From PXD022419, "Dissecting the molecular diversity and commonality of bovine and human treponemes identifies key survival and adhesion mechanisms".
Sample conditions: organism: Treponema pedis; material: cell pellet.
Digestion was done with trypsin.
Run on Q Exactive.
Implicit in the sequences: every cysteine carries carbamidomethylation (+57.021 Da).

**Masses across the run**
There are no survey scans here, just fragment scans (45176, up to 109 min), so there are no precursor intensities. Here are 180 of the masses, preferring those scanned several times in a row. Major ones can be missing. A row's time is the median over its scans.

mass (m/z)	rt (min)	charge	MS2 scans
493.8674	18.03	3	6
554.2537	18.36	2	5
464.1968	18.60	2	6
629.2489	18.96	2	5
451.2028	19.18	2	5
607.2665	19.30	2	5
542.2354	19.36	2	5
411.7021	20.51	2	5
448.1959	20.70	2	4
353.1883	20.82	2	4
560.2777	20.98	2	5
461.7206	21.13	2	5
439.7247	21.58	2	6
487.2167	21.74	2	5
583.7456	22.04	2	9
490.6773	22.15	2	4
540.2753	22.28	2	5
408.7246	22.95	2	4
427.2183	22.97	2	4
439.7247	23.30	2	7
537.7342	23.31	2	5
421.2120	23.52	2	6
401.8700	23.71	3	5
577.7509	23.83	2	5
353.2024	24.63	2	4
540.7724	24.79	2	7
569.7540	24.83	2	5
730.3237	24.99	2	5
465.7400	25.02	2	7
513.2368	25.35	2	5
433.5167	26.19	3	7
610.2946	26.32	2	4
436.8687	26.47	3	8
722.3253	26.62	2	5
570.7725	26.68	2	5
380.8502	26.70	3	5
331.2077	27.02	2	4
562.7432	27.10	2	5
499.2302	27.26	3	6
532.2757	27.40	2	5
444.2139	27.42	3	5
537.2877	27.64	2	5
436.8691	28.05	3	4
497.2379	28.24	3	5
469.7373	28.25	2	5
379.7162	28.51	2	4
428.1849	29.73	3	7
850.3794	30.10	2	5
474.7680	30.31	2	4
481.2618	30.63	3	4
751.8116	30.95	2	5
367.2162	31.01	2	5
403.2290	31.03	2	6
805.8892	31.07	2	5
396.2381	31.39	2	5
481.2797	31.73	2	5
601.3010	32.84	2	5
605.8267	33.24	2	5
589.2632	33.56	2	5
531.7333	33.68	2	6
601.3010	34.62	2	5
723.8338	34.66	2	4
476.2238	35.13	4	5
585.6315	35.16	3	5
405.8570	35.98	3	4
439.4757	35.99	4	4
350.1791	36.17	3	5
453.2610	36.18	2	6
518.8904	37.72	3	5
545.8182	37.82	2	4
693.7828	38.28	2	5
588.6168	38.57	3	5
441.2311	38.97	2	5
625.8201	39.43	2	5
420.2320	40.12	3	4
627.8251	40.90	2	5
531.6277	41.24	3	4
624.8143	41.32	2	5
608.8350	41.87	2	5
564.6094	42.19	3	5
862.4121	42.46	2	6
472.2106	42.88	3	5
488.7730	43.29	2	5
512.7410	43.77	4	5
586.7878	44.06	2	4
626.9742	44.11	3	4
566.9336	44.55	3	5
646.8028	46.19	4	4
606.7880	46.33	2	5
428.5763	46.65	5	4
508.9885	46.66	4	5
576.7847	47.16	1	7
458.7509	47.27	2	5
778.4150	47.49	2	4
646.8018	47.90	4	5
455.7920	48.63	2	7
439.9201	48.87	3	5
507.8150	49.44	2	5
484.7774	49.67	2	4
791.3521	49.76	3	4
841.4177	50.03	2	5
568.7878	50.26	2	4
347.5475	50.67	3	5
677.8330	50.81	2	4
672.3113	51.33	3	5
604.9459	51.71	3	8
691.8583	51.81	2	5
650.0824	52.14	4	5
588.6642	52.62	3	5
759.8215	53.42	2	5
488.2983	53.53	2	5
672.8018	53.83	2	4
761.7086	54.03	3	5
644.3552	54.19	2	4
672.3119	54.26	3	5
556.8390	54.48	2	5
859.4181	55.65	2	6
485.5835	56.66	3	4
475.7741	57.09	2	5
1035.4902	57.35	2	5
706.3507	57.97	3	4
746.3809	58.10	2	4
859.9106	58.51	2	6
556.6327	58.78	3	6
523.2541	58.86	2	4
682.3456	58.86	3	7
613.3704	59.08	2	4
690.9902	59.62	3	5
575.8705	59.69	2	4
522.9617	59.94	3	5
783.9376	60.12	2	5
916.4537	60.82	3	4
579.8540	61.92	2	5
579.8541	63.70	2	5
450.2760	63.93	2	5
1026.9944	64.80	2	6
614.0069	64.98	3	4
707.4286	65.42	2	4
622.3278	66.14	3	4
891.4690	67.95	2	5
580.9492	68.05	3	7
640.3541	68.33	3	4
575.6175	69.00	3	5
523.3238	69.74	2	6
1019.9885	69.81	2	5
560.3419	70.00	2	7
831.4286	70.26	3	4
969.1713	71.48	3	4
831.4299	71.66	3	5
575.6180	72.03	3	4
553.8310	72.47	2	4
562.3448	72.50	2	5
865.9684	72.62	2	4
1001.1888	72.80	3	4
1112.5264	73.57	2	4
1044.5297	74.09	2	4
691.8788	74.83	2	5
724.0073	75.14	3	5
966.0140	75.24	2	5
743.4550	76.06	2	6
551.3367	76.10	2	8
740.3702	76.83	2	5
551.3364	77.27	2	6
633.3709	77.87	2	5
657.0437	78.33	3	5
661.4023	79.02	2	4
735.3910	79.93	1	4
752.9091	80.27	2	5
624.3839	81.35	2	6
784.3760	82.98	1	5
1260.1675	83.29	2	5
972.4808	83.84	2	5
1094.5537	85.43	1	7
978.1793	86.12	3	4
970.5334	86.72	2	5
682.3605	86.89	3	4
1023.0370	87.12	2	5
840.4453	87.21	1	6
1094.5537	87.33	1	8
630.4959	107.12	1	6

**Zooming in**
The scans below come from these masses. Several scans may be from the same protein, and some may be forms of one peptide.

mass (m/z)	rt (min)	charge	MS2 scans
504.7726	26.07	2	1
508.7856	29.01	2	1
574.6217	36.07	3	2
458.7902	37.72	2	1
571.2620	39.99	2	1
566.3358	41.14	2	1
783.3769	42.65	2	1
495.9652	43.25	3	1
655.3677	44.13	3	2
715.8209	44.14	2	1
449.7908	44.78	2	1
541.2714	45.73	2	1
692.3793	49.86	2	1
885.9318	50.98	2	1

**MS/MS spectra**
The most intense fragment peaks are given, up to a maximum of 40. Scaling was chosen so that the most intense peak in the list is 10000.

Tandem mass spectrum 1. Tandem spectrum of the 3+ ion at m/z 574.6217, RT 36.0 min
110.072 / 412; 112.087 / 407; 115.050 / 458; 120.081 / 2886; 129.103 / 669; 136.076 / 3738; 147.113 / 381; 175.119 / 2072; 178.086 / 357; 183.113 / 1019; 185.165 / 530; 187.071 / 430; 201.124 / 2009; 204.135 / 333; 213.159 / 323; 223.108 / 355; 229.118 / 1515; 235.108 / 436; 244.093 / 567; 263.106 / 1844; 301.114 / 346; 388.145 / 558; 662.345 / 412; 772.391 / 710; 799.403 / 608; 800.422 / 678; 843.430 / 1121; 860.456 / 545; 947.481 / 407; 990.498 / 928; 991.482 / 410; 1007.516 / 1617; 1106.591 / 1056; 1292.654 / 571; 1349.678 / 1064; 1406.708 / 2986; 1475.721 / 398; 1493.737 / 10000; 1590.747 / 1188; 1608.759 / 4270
Proposed peptides:
  IDSGGGEVFASEEIRR - 0.99
Ions assigned:
112.087 imm R-NH3
115.050 GG internal
120.081 imm F
175.119 y1
187.071 GE internal
201.124 a2
229.118 b2
244.093 GGE internal
301.114 GGGE internal
772.391 y6-NH3
843.430 y7-NH3
860.456 y7
990.498 y8-NH3
1007.516 y8
1106.591 y9
1292.654 y11
1349.678 y12
1406.708 y13
1475.721 y14-H2O
1493.737 y14
1590.747 y15-H2O
1608.759 y15

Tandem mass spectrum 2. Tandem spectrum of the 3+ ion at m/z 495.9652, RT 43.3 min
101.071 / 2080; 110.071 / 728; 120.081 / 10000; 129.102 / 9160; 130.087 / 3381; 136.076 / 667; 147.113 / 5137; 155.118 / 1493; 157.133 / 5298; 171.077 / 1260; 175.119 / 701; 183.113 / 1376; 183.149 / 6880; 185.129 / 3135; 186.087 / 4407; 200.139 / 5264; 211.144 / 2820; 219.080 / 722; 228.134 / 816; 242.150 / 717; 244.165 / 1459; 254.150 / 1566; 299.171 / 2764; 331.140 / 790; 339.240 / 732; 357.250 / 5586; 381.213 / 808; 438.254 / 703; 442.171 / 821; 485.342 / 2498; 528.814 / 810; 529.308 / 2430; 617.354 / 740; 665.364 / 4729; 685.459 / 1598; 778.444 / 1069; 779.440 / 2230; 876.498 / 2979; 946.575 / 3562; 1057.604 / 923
Proposed peptides:
  LANIQGGFSIKPIK - 0.99
Ions assigned:
101.071 imm Q
120.081 imm F
129.102 y1-H2O
130.087 y1-NH3
147.113 y1
157.133 a2
183.149 PI-CO internal
185.129 b2
186.087 AN internal
200.139 NI-CO internal
211.144 PI internal
228.134 NI internal
242.150 IQ internal
299.171 b3
339.240 y3-H2O
357.250 y3
485.342 y4
528.814 y10-H2O++
529.308 y10-NH3++
685.459 y6
946.575 y9
1057.604 y10-NH3

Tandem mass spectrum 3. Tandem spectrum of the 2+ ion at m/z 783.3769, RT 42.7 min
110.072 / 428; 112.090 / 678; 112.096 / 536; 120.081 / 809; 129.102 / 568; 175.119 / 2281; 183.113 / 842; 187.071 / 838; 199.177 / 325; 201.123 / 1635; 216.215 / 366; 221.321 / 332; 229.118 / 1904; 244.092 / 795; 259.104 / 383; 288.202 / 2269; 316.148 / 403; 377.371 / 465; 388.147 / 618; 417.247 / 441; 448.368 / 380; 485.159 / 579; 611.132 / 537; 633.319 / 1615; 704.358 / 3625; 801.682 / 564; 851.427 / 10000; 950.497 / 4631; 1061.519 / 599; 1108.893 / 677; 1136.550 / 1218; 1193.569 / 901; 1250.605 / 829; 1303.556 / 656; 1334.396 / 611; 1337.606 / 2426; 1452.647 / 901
Compared with scan 1, this peptide measures about 156.10 Da lighter. Recurring here: scan 1's b2 and y1. Moved by the same mass: that scan's y7 to 704.358 (y6 here), y8 to 851.427 (y7 here), y9 to 950.497 (y8 here), y11 to 1136.550 (y10 here), y12 to 1193.569 (y11 here).
Proposed peptides:
  IDSGGGEVFASEEIR - 0.99
Ions assigned:
120.081 imm F
175.119 y1
187.071 GE internal
201.123 a2
229.118 b2
244.092 GGE internal
259.104 SGGG internal
288.202 y2
316.148 b3
417.247 y3
633.319 y5
704.358 y6
851.427 y7
950.497 y8
1061.519 y9-H2O
1136.550 y10
1193.569 y11
1250.605 y12
1452.647 y14

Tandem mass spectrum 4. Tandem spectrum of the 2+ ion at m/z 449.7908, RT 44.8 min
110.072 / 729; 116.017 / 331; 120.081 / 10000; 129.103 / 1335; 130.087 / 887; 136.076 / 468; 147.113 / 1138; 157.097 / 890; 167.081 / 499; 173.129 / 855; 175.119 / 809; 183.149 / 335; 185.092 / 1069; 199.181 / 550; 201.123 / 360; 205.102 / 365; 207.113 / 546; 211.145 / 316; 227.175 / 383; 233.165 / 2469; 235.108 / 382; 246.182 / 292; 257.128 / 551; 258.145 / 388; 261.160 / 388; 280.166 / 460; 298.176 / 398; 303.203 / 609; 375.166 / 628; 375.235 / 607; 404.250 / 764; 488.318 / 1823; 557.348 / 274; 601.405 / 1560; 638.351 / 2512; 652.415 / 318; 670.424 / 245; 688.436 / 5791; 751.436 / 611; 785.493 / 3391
Proposed peptides:
  IPSILTVR - 0.99
Ions assigned:
175.119 y1
183.149 a2
211.145 b2
280.166 b3-H2O
298.176 b3
375.235 y3
488.318 y4
601.405 y5
670.424 y6-H2O
688.436 y6
785.493 y7

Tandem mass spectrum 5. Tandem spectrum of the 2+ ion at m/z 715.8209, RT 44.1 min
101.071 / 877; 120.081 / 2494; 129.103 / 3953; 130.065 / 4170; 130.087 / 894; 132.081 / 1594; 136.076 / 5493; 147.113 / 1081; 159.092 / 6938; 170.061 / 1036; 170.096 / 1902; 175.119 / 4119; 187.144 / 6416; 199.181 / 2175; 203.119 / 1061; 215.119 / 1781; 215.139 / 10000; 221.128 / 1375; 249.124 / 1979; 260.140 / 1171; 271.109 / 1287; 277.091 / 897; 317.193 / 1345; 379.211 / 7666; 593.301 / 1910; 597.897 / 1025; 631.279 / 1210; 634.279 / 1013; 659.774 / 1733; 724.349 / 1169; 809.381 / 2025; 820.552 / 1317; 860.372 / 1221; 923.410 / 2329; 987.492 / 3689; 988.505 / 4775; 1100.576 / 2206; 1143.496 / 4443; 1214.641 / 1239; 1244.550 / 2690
Proposed peptides:
  WTGYNTDVDGFR - 0.99
Ions assigned:
120.081 imm F
136.076 imm Y
159.092 imm W
175.119 y1
260.140 a2
379.211 y3
593.301 y5
809.381 y7
923.410 y8
1143.496 y10
1244.550 y11

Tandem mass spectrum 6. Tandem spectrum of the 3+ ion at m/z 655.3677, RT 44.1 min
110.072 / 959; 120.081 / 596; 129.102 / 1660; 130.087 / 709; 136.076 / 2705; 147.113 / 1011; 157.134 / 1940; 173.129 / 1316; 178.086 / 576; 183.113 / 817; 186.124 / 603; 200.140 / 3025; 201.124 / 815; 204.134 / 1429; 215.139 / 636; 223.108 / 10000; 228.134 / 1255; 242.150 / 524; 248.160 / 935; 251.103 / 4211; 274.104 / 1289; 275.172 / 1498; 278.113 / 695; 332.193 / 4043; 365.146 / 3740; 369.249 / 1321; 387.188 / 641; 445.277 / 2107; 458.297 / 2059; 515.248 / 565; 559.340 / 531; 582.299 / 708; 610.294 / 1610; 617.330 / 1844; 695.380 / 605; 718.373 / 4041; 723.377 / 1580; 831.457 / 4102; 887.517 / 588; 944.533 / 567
Proposed peptides:
  LSGTNHIPSAVSLQTPLTK - 0.90
Ions assigned:
110.072 imm H
129.102 y1-H2O
130.087 y1-NH3
147.113 y1
173.129 a2
183.113 b2-H2O
201.124 b2
248.160 y2
458.297 y4
559.340 y5
582.299 a6
610.294 b6
695.380 a7
723.377 b7
887.517 y8

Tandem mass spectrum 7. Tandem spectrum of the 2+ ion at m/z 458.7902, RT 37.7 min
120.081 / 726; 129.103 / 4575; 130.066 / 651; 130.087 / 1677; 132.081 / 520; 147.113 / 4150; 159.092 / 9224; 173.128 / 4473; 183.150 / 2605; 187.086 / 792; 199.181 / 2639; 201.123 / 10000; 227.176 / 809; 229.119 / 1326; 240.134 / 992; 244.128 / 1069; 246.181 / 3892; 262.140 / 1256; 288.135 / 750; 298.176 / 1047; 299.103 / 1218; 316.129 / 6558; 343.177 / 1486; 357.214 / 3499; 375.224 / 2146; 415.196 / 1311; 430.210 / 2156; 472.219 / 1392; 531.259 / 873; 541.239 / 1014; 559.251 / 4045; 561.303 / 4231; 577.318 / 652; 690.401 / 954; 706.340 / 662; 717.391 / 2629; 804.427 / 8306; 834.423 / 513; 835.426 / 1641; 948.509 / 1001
Proposed peptides:
  IIITTLDK - 0.99
Ions assigned:
129.103 y1-H2O
130.087 y1-NH3
147.113 y1
199.181 a2
227.176 b2
244.128 y2-H2O
262.140 y2
357.214 y3-H2O
375.224 y3
577.318 y5
690.401 y6

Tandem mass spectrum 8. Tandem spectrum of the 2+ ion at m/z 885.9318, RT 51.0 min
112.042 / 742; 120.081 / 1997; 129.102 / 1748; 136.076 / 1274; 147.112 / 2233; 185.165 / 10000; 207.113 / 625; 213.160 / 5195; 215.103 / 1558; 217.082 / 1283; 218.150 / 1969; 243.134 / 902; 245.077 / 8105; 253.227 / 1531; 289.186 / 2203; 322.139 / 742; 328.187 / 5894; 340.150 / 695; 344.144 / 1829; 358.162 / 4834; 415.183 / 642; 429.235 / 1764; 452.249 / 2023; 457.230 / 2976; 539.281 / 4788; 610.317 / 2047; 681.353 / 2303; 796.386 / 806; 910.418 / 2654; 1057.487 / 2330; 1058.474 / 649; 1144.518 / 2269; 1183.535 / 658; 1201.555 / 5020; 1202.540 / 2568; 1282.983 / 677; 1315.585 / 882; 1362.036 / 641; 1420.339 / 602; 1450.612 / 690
Proposed peptides:
  LVDELGSFNDAASYAAK - 0.99
Ions assigned:
120.081 imm F
129.102 y1-H2O
136.076 imm Y
147.112 y1
185.165 a2
213.160 b2
215.103 VD internal
217.082 DE-CO internal
218.150 y2
243.134 EL internal
245.077 DE internal
289.186 y3
322.139 ASY internal
328.187 b3
340.150 DEL-H2O internal
344.144 VDE internal
358.162 DEL internal
415.183 DELG internal
429.235 a4
452.249 y4
457.230 b4
539.281 y5
610.317 y6
681.353 y7
796.386 y8
910.418 y9
1057.487 y10
1144.518 y11
1183.535 y12-H2O
1201.555 y12

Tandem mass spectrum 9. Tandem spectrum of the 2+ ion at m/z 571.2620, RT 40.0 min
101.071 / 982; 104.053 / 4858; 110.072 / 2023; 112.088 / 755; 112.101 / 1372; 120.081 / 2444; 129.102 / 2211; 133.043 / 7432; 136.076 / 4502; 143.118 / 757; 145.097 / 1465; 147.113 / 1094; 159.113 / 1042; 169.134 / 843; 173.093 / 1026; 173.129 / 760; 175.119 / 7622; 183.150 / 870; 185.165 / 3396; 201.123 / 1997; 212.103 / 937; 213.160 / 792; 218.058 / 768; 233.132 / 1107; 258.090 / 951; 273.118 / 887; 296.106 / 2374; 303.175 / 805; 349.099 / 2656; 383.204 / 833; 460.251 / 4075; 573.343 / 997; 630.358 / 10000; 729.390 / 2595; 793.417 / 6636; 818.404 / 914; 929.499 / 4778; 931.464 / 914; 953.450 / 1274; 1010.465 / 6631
Proposed peptides:
  MGCYGIGIDR - 0.98
Ions assigned:
104.053 imm M
112.088 imm R-NH3
133.043 imm C(cam)
136.076 imm Y
175.119 y1
218.058 GC internal
273.118 y2-NH3
349.099 b3
460.251 y4
573.343 y5
630.358 y6
793.417 y7
953.450 y8
1010.465 y9

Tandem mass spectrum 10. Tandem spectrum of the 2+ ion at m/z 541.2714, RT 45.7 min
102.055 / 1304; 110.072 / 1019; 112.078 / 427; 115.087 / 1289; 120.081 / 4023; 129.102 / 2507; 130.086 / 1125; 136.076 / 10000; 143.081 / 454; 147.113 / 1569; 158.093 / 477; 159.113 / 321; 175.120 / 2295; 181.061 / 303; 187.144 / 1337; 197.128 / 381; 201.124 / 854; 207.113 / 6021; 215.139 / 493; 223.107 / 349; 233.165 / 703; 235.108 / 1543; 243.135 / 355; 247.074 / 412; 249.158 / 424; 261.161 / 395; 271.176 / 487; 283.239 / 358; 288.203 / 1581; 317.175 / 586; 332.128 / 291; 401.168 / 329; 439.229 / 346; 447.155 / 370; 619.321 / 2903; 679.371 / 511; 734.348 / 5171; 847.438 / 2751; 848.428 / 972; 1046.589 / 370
Proposed peptides:
  AYIDMAELR - 0.99
Ions assigned:
102.055 imm E
136.076 imm Y
158.093 y1-NH3
175.120 y1
207.113 a2
215.139 EL-CO internal
235.108 b2
243.135 EL internal
247.074 DM internal
271.176 y2-NH3
288.203 y2
332.128 MAE internal
447.155 DMAE internal
619.321 y5
734.348 y6
847.438 y7

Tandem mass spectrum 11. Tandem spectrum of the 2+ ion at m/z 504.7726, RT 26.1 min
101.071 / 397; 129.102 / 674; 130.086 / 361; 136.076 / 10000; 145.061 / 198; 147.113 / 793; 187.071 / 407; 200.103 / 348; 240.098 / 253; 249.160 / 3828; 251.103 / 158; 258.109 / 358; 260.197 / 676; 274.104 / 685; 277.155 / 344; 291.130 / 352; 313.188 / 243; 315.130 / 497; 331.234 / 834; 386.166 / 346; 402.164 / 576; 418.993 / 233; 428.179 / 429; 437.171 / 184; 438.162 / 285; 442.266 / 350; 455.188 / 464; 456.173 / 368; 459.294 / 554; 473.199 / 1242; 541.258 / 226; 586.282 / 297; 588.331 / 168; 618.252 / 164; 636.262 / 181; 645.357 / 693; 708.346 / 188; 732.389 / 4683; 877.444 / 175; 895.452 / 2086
Proposed peptides:
  IYSGEQALK - 0.99
Ions assigned:
101.071 imm Q
129.102 y1-H2O
130.086 y1-NH3
136.076 imm Y
145.061 SG internal
147.113 y1
187.071 GE internal
200.103 QA internal
240.098 EQ-H2O internal
249.160 a2
251.103 YS internal
258.109 EQ internal
260.197 y2
274.104 SGE internal
277.155 b2
313.188 QAL internal
315.130 GEQ internal
331.234 y3
386.166 GEQA internal
402.164 SGEQ internal
442.266 y4-NH3
459.294 y4
588.331 y5
645.357 y6
732.389 y7
877.444 y8-H2O
895.452 y8

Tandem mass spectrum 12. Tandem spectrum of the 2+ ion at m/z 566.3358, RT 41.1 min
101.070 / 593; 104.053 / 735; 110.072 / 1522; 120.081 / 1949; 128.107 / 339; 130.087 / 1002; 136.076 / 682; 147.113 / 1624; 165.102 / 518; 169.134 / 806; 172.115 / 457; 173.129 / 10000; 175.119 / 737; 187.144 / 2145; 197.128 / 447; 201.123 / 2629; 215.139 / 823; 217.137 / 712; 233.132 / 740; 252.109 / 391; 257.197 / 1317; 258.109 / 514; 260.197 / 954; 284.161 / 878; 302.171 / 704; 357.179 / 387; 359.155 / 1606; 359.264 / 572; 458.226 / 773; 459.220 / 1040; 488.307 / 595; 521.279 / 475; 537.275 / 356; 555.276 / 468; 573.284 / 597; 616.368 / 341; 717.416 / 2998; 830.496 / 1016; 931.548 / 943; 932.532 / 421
Proposed peptides:
  SLTLTQEVIK - 0.99
Ions assigned:
101.070 imm Q
130.087 y1-NH3
147.113 y1
173.129 a2
187.144 LT-CO internal
197.128 LT-H2O internal
201.123 b2
215.139 LT internal
258.109 QE internal
260.197 y2
284.161 b3-H2O
302.171 b3
357.179 QEV internal
359.155 TQE internal
359.264 y3
458.226 TQEV internal
488.307 y4
616.368 y5
717.416 y6
830.496 y7
931.548 y8

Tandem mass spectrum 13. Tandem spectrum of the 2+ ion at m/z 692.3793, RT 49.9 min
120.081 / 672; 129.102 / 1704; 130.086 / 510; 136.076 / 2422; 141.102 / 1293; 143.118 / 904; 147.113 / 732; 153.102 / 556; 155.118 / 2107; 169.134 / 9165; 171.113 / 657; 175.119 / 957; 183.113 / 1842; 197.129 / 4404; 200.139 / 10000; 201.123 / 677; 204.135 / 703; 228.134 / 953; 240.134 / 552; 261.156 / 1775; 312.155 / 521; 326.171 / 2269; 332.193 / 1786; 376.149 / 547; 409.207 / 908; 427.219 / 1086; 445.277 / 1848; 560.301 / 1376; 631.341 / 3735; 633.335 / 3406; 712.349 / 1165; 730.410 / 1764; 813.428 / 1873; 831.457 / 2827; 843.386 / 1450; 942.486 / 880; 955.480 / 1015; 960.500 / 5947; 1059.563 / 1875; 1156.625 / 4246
Proposed peptides:
  NIPVETVADLAGGK - 0.99
Ions assigned:
129.102 y1-H2O
130.086 y1-NH3
143.118 VA-CO internal
147.113 y1
169.134 PV-CO internal
171.113 VA internal
183.113 TV-H2O internal
197.129 PV internal
200.139 a2
201.123 TV internal
204.135 y2
228.134 b2
261.156 y3
326.171 PVE internal
332.193 y4
427.219 PVET internal
445.277 y5
560.301 y6
631.341 y7
730.410 y8
831.457 y9
942.486 y10-H2O
960.500 y10
1059.563 y11
1156.625 y12

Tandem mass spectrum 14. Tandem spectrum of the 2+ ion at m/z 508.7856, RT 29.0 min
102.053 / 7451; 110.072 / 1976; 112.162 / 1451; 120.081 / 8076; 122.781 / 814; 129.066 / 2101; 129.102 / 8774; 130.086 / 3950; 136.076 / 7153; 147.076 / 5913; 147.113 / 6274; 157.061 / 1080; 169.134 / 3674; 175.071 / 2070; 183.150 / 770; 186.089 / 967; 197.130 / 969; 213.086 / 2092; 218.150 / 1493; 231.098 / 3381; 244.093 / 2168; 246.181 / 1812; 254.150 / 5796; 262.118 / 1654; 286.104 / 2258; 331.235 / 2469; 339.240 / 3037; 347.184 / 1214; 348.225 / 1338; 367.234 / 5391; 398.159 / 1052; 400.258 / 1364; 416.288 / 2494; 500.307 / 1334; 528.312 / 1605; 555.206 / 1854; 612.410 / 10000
Proposed peptides:
  SSETPVGIVK - 0.99
Ions assigned:
102.053 imm E
129.102 y1-H2O
130.086 y1-NH3
147.076 a2
147.113 y1
157.061 b2-H2O
175.071 b2
246.181 y2
254.150 PVG internal
286.104 b3-H2O
348.225 y7-H2O++
367.234 PVGI internal
416.288 y4
612.410 y6

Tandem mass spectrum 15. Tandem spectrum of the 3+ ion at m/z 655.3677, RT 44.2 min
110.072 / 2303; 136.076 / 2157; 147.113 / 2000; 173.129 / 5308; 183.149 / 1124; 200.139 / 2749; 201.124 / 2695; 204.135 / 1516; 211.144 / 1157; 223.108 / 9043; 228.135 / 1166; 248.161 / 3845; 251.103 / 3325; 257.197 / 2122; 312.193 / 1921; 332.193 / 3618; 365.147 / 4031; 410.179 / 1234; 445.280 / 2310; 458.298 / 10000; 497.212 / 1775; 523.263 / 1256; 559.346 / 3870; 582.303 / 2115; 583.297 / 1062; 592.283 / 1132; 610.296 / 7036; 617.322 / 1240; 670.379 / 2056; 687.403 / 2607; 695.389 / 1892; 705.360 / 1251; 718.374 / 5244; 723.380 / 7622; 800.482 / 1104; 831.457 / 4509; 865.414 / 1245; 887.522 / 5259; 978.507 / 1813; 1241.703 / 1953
Same precursor as scan 6 and at about the same time. Shared peaks include scan 6's b2, b6, b7, y1, y2, y4, y5 and y8.
Proposed peptides:
  LSGTNHIPSAVSLQTPLTK - 0.99
Ions assigned:
110.072 imm H
147.113 y1
173.129 a2
183.149 IP-CO internal
201.124 b2
211.144 IP internal
248.161 y2
312.193 TPL internal
410.179 GTNH internal
458.298 y4
559.346 y5
582.303 a6
592.283 b6-H2O
610.296 b6
670.379 y6-NH3
687.403 y6
695.389 a7
723.380 b7
800.482 y7
887.522 y8
978.507 b10
1241.703 y12

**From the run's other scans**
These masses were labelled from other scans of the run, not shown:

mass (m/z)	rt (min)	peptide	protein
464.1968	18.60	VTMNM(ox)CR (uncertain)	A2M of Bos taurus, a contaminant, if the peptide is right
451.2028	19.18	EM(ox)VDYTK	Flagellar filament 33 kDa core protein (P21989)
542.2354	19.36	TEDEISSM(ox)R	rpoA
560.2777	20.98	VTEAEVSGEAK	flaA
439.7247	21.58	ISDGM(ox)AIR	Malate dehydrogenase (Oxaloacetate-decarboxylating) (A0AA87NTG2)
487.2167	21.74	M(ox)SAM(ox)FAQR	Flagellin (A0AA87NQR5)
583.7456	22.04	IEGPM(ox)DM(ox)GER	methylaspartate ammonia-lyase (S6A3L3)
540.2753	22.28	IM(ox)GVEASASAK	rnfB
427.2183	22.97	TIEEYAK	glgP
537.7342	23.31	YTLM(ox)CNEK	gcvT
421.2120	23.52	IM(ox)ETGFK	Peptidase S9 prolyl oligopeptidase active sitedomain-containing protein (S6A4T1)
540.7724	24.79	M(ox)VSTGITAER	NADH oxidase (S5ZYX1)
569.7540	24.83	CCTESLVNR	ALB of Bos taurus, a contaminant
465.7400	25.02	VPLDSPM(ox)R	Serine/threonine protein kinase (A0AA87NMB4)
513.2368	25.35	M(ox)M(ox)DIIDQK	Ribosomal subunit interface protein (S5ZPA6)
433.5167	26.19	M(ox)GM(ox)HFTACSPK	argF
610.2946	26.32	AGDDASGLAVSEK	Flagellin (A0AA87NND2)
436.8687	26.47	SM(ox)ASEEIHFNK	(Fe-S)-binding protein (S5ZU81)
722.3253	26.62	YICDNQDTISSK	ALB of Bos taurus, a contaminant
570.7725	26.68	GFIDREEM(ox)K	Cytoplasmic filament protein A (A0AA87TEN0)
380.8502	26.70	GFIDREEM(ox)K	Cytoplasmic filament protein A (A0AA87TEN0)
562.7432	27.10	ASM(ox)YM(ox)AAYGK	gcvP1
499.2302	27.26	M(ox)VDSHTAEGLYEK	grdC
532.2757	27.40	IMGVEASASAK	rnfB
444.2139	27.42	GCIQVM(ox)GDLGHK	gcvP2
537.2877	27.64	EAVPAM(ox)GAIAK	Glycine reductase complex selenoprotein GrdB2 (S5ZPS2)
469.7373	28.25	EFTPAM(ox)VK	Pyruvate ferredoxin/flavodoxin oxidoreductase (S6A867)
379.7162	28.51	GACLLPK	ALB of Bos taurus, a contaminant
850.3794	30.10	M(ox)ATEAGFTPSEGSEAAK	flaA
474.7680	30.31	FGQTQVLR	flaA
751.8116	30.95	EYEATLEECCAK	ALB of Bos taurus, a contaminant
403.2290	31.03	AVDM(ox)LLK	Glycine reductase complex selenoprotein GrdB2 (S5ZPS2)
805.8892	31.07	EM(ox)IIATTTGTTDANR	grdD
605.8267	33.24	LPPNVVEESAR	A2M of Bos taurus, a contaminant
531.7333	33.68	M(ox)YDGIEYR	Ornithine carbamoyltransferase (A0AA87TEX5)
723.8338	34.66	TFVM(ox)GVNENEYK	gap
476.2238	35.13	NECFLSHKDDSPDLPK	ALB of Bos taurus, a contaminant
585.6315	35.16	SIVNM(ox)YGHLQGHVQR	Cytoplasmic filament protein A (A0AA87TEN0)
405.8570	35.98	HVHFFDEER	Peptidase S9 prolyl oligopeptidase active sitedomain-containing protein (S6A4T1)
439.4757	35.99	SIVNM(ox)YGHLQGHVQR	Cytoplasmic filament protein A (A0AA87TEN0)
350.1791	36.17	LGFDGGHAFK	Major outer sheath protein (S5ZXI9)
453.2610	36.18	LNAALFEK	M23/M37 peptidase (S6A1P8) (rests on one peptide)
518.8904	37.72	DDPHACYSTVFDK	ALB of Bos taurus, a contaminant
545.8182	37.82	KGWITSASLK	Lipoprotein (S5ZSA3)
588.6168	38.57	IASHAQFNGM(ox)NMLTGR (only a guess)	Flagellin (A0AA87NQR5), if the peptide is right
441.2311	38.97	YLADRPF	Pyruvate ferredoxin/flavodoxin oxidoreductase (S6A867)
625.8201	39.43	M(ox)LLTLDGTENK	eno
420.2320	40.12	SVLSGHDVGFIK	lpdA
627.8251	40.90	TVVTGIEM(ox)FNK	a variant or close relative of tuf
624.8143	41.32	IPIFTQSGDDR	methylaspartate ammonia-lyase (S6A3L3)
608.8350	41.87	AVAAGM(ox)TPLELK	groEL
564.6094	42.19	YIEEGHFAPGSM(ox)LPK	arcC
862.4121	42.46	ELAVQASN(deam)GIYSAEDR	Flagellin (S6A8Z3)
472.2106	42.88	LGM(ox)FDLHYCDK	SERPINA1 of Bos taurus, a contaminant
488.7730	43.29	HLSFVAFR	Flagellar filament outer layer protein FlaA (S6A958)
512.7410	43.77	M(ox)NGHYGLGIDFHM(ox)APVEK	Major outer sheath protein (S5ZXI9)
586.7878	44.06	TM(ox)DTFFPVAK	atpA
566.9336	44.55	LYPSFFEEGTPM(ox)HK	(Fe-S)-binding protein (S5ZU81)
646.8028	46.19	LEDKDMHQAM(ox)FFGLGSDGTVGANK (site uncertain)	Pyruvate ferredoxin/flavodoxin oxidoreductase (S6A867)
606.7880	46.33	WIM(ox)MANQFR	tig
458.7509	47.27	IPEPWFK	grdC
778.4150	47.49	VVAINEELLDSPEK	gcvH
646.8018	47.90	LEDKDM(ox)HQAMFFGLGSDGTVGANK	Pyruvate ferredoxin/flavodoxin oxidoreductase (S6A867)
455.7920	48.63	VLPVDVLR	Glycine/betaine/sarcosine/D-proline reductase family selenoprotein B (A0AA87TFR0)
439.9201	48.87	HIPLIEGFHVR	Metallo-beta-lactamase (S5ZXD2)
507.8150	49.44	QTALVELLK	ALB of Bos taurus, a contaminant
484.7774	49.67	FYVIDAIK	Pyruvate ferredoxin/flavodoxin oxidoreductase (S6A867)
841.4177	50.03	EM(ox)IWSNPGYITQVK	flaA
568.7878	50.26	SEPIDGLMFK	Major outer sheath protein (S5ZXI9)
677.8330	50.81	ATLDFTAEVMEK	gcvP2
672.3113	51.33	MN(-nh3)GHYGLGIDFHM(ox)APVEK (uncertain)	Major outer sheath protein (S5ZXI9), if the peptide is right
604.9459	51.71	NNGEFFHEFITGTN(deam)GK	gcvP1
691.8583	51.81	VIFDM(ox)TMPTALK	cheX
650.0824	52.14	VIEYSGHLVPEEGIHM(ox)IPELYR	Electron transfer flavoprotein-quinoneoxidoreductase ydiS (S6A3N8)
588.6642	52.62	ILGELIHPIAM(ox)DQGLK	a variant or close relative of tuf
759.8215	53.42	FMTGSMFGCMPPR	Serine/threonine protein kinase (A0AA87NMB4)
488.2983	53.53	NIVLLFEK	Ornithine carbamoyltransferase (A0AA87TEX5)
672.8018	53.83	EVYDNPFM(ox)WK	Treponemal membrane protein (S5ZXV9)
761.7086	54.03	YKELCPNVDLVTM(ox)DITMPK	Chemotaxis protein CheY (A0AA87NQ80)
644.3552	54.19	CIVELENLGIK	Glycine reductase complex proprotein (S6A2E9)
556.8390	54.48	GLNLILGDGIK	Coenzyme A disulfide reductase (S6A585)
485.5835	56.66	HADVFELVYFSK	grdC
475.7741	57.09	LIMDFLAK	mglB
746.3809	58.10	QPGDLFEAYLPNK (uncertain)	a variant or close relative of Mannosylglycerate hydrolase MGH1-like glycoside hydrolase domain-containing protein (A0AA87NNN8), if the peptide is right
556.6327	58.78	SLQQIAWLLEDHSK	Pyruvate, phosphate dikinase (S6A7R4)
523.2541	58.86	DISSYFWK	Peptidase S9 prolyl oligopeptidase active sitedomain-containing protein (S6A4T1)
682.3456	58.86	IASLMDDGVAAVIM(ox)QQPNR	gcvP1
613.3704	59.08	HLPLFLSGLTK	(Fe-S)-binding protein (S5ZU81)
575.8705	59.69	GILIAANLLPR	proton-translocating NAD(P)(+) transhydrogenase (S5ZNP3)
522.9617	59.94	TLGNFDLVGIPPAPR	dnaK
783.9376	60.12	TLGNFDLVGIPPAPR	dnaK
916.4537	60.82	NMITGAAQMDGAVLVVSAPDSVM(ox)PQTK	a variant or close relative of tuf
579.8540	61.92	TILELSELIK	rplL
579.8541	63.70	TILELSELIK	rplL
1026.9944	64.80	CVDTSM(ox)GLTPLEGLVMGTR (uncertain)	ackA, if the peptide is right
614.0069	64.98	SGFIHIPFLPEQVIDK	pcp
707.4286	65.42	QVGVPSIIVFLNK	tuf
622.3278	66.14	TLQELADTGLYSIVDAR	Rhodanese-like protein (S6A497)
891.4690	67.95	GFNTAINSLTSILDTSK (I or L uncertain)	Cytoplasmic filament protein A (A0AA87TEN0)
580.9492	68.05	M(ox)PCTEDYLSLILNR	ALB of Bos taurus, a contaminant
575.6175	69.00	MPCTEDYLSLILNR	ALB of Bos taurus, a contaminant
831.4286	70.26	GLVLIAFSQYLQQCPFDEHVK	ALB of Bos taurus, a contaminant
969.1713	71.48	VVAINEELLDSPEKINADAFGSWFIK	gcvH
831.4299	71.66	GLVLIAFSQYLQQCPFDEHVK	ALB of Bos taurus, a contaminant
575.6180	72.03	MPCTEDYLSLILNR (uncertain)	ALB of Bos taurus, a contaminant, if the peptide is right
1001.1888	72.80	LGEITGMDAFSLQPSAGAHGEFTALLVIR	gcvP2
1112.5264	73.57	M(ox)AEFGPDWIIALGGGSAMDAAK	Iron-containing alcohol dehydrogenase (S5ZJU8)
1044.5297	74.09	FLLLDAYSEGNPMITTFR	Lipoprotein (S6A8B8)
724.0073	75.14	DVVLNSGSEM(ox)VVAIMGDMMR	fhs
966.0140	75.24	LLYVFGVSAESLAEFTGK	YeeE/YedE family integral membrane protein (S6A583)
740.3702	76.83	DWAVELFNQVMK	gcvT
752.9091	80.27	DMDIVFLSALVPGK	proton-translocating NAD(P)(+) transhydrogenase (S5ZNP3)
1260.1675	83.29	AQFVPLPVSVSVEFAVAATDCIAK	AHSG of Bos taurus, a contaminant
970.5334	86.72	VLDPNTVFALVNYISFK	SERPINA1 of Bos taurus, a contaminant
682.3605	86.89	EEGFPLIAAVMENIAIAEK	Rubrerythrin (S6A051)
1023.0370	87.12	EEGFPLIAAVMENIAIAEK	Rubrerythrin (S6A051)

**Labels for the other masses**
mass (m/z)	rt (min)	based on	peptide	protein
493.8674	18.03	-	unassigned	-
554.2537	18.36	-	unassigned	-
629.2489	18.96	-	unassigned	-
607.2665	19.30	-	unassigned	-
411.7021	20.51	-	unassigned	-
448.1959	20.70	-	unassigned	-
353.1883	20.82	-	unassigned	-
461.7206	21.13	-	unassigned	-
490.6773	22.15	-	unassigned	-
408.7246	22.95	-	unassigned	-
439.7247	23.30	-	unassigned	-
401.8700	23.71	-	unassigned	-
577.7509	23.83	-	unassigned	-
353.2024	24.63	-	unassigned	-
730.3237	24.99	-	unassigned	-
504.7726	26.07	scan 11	IYSGEQALK	sppA
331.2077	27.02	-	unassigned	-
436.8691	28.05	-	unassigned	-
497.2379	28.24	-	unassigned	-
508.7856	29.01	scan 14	SSETPVGIVK	cobJ
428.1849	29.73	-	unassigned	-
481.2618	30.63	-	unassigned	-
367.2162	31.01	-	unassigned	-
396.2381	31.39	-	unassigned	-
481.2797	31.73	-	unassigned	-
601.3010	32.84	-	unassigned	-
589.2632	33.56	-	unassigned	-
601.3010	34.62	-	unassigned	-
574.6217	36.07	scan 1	IDSGGGEVFASEEIRR	sppA
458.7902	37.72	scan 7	IIITTLDK	cobJ
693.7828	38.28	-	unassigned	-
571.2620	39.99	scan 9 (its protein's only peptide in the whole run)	MGCYGIGIDR	proS (rests on one peptide)
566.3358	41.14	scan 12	SLTLTQEVIK	sppA
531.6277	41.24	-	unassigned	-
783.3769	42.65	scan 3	IDSGGGEVFASEEIR	sppA
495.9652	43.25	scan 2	LANIQGGFSIKPIK	sppA
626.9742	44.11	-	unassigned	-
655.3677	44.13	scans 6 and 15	LSGTNHIPSAVSLQTPLTK	guaB
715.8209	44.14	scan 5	WTGYNTDVDGFR	shikimate dehydrogenase (NADP(+)) (S6A145)
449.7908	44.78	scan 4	IPSILTVR	shikimate dehydrogenase (NADP(+)) (S6A145)
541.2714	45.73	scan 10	AYIDMAELR	shikimate dehydrogenase (NADP(+)) (S6A145)
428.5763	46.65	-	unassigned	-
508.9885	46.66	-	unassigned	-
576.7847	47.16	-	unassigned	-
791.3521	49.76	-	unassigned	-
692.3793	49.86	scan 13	NIPVETVADLAGGK	sppA
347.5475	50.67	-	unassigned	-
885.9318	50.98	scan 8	LVDELGSFNDAASYAAK	sppA
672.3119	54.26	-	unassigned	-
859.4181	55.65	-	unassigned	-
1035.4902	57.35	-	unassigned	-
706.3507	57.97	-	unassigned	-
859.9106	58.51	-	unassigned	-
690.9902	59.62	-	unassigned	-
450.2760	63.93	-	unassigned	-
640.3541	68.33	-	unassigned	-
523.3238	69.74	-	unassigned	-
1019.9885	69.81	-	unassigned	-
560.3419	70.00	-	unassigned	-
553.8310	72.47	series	likely a PEG-type polymer or detergent, one of a series with steps of C2H4O	-
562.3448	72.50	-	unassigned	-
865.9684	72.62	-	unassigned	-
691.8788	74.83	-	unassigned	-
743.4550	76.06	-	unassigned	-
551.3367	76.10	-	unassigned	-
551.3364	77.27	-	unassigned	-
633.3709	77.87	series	likely a PEG-type polymer or detergent, one of a series with steps of C2H4O	-
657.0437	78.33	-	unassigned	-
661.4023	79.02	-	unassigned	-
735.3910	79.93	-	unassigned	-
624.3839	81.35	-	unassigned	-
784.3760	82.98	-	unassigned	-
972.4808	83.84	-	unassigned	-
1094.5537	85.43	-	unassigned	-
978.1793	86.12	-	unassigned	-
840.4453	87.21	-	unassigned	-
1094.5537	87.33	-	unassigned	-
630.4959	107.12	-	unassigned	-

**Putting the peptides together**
- Scans 1, 2, 3, 8, 11, 12 and 13: 7 peptides of Signal peptide peptidase SppA (sppA, S5ZZ90, Treponema pedis). These scans cover residues 372-387, 498-520, 523-553 and 555-564 of its 610 residues.
- Scans 4, 5 and 10: 3 peptides of shikimate dehydrogenase (NADP(+)) (TPE_2019, S6A145, Treponema pedis). These scans cover residues 26-34, 55-62 and 327-338 of its 497 residues.
- Scans 7 and 14: 2 peptides of Precorrin-3B C(17)-methyltransferase (cobJ, S6A8D9, Treponema pedis). These scans cover residues 190-199 and 208-215 of its 250 residues.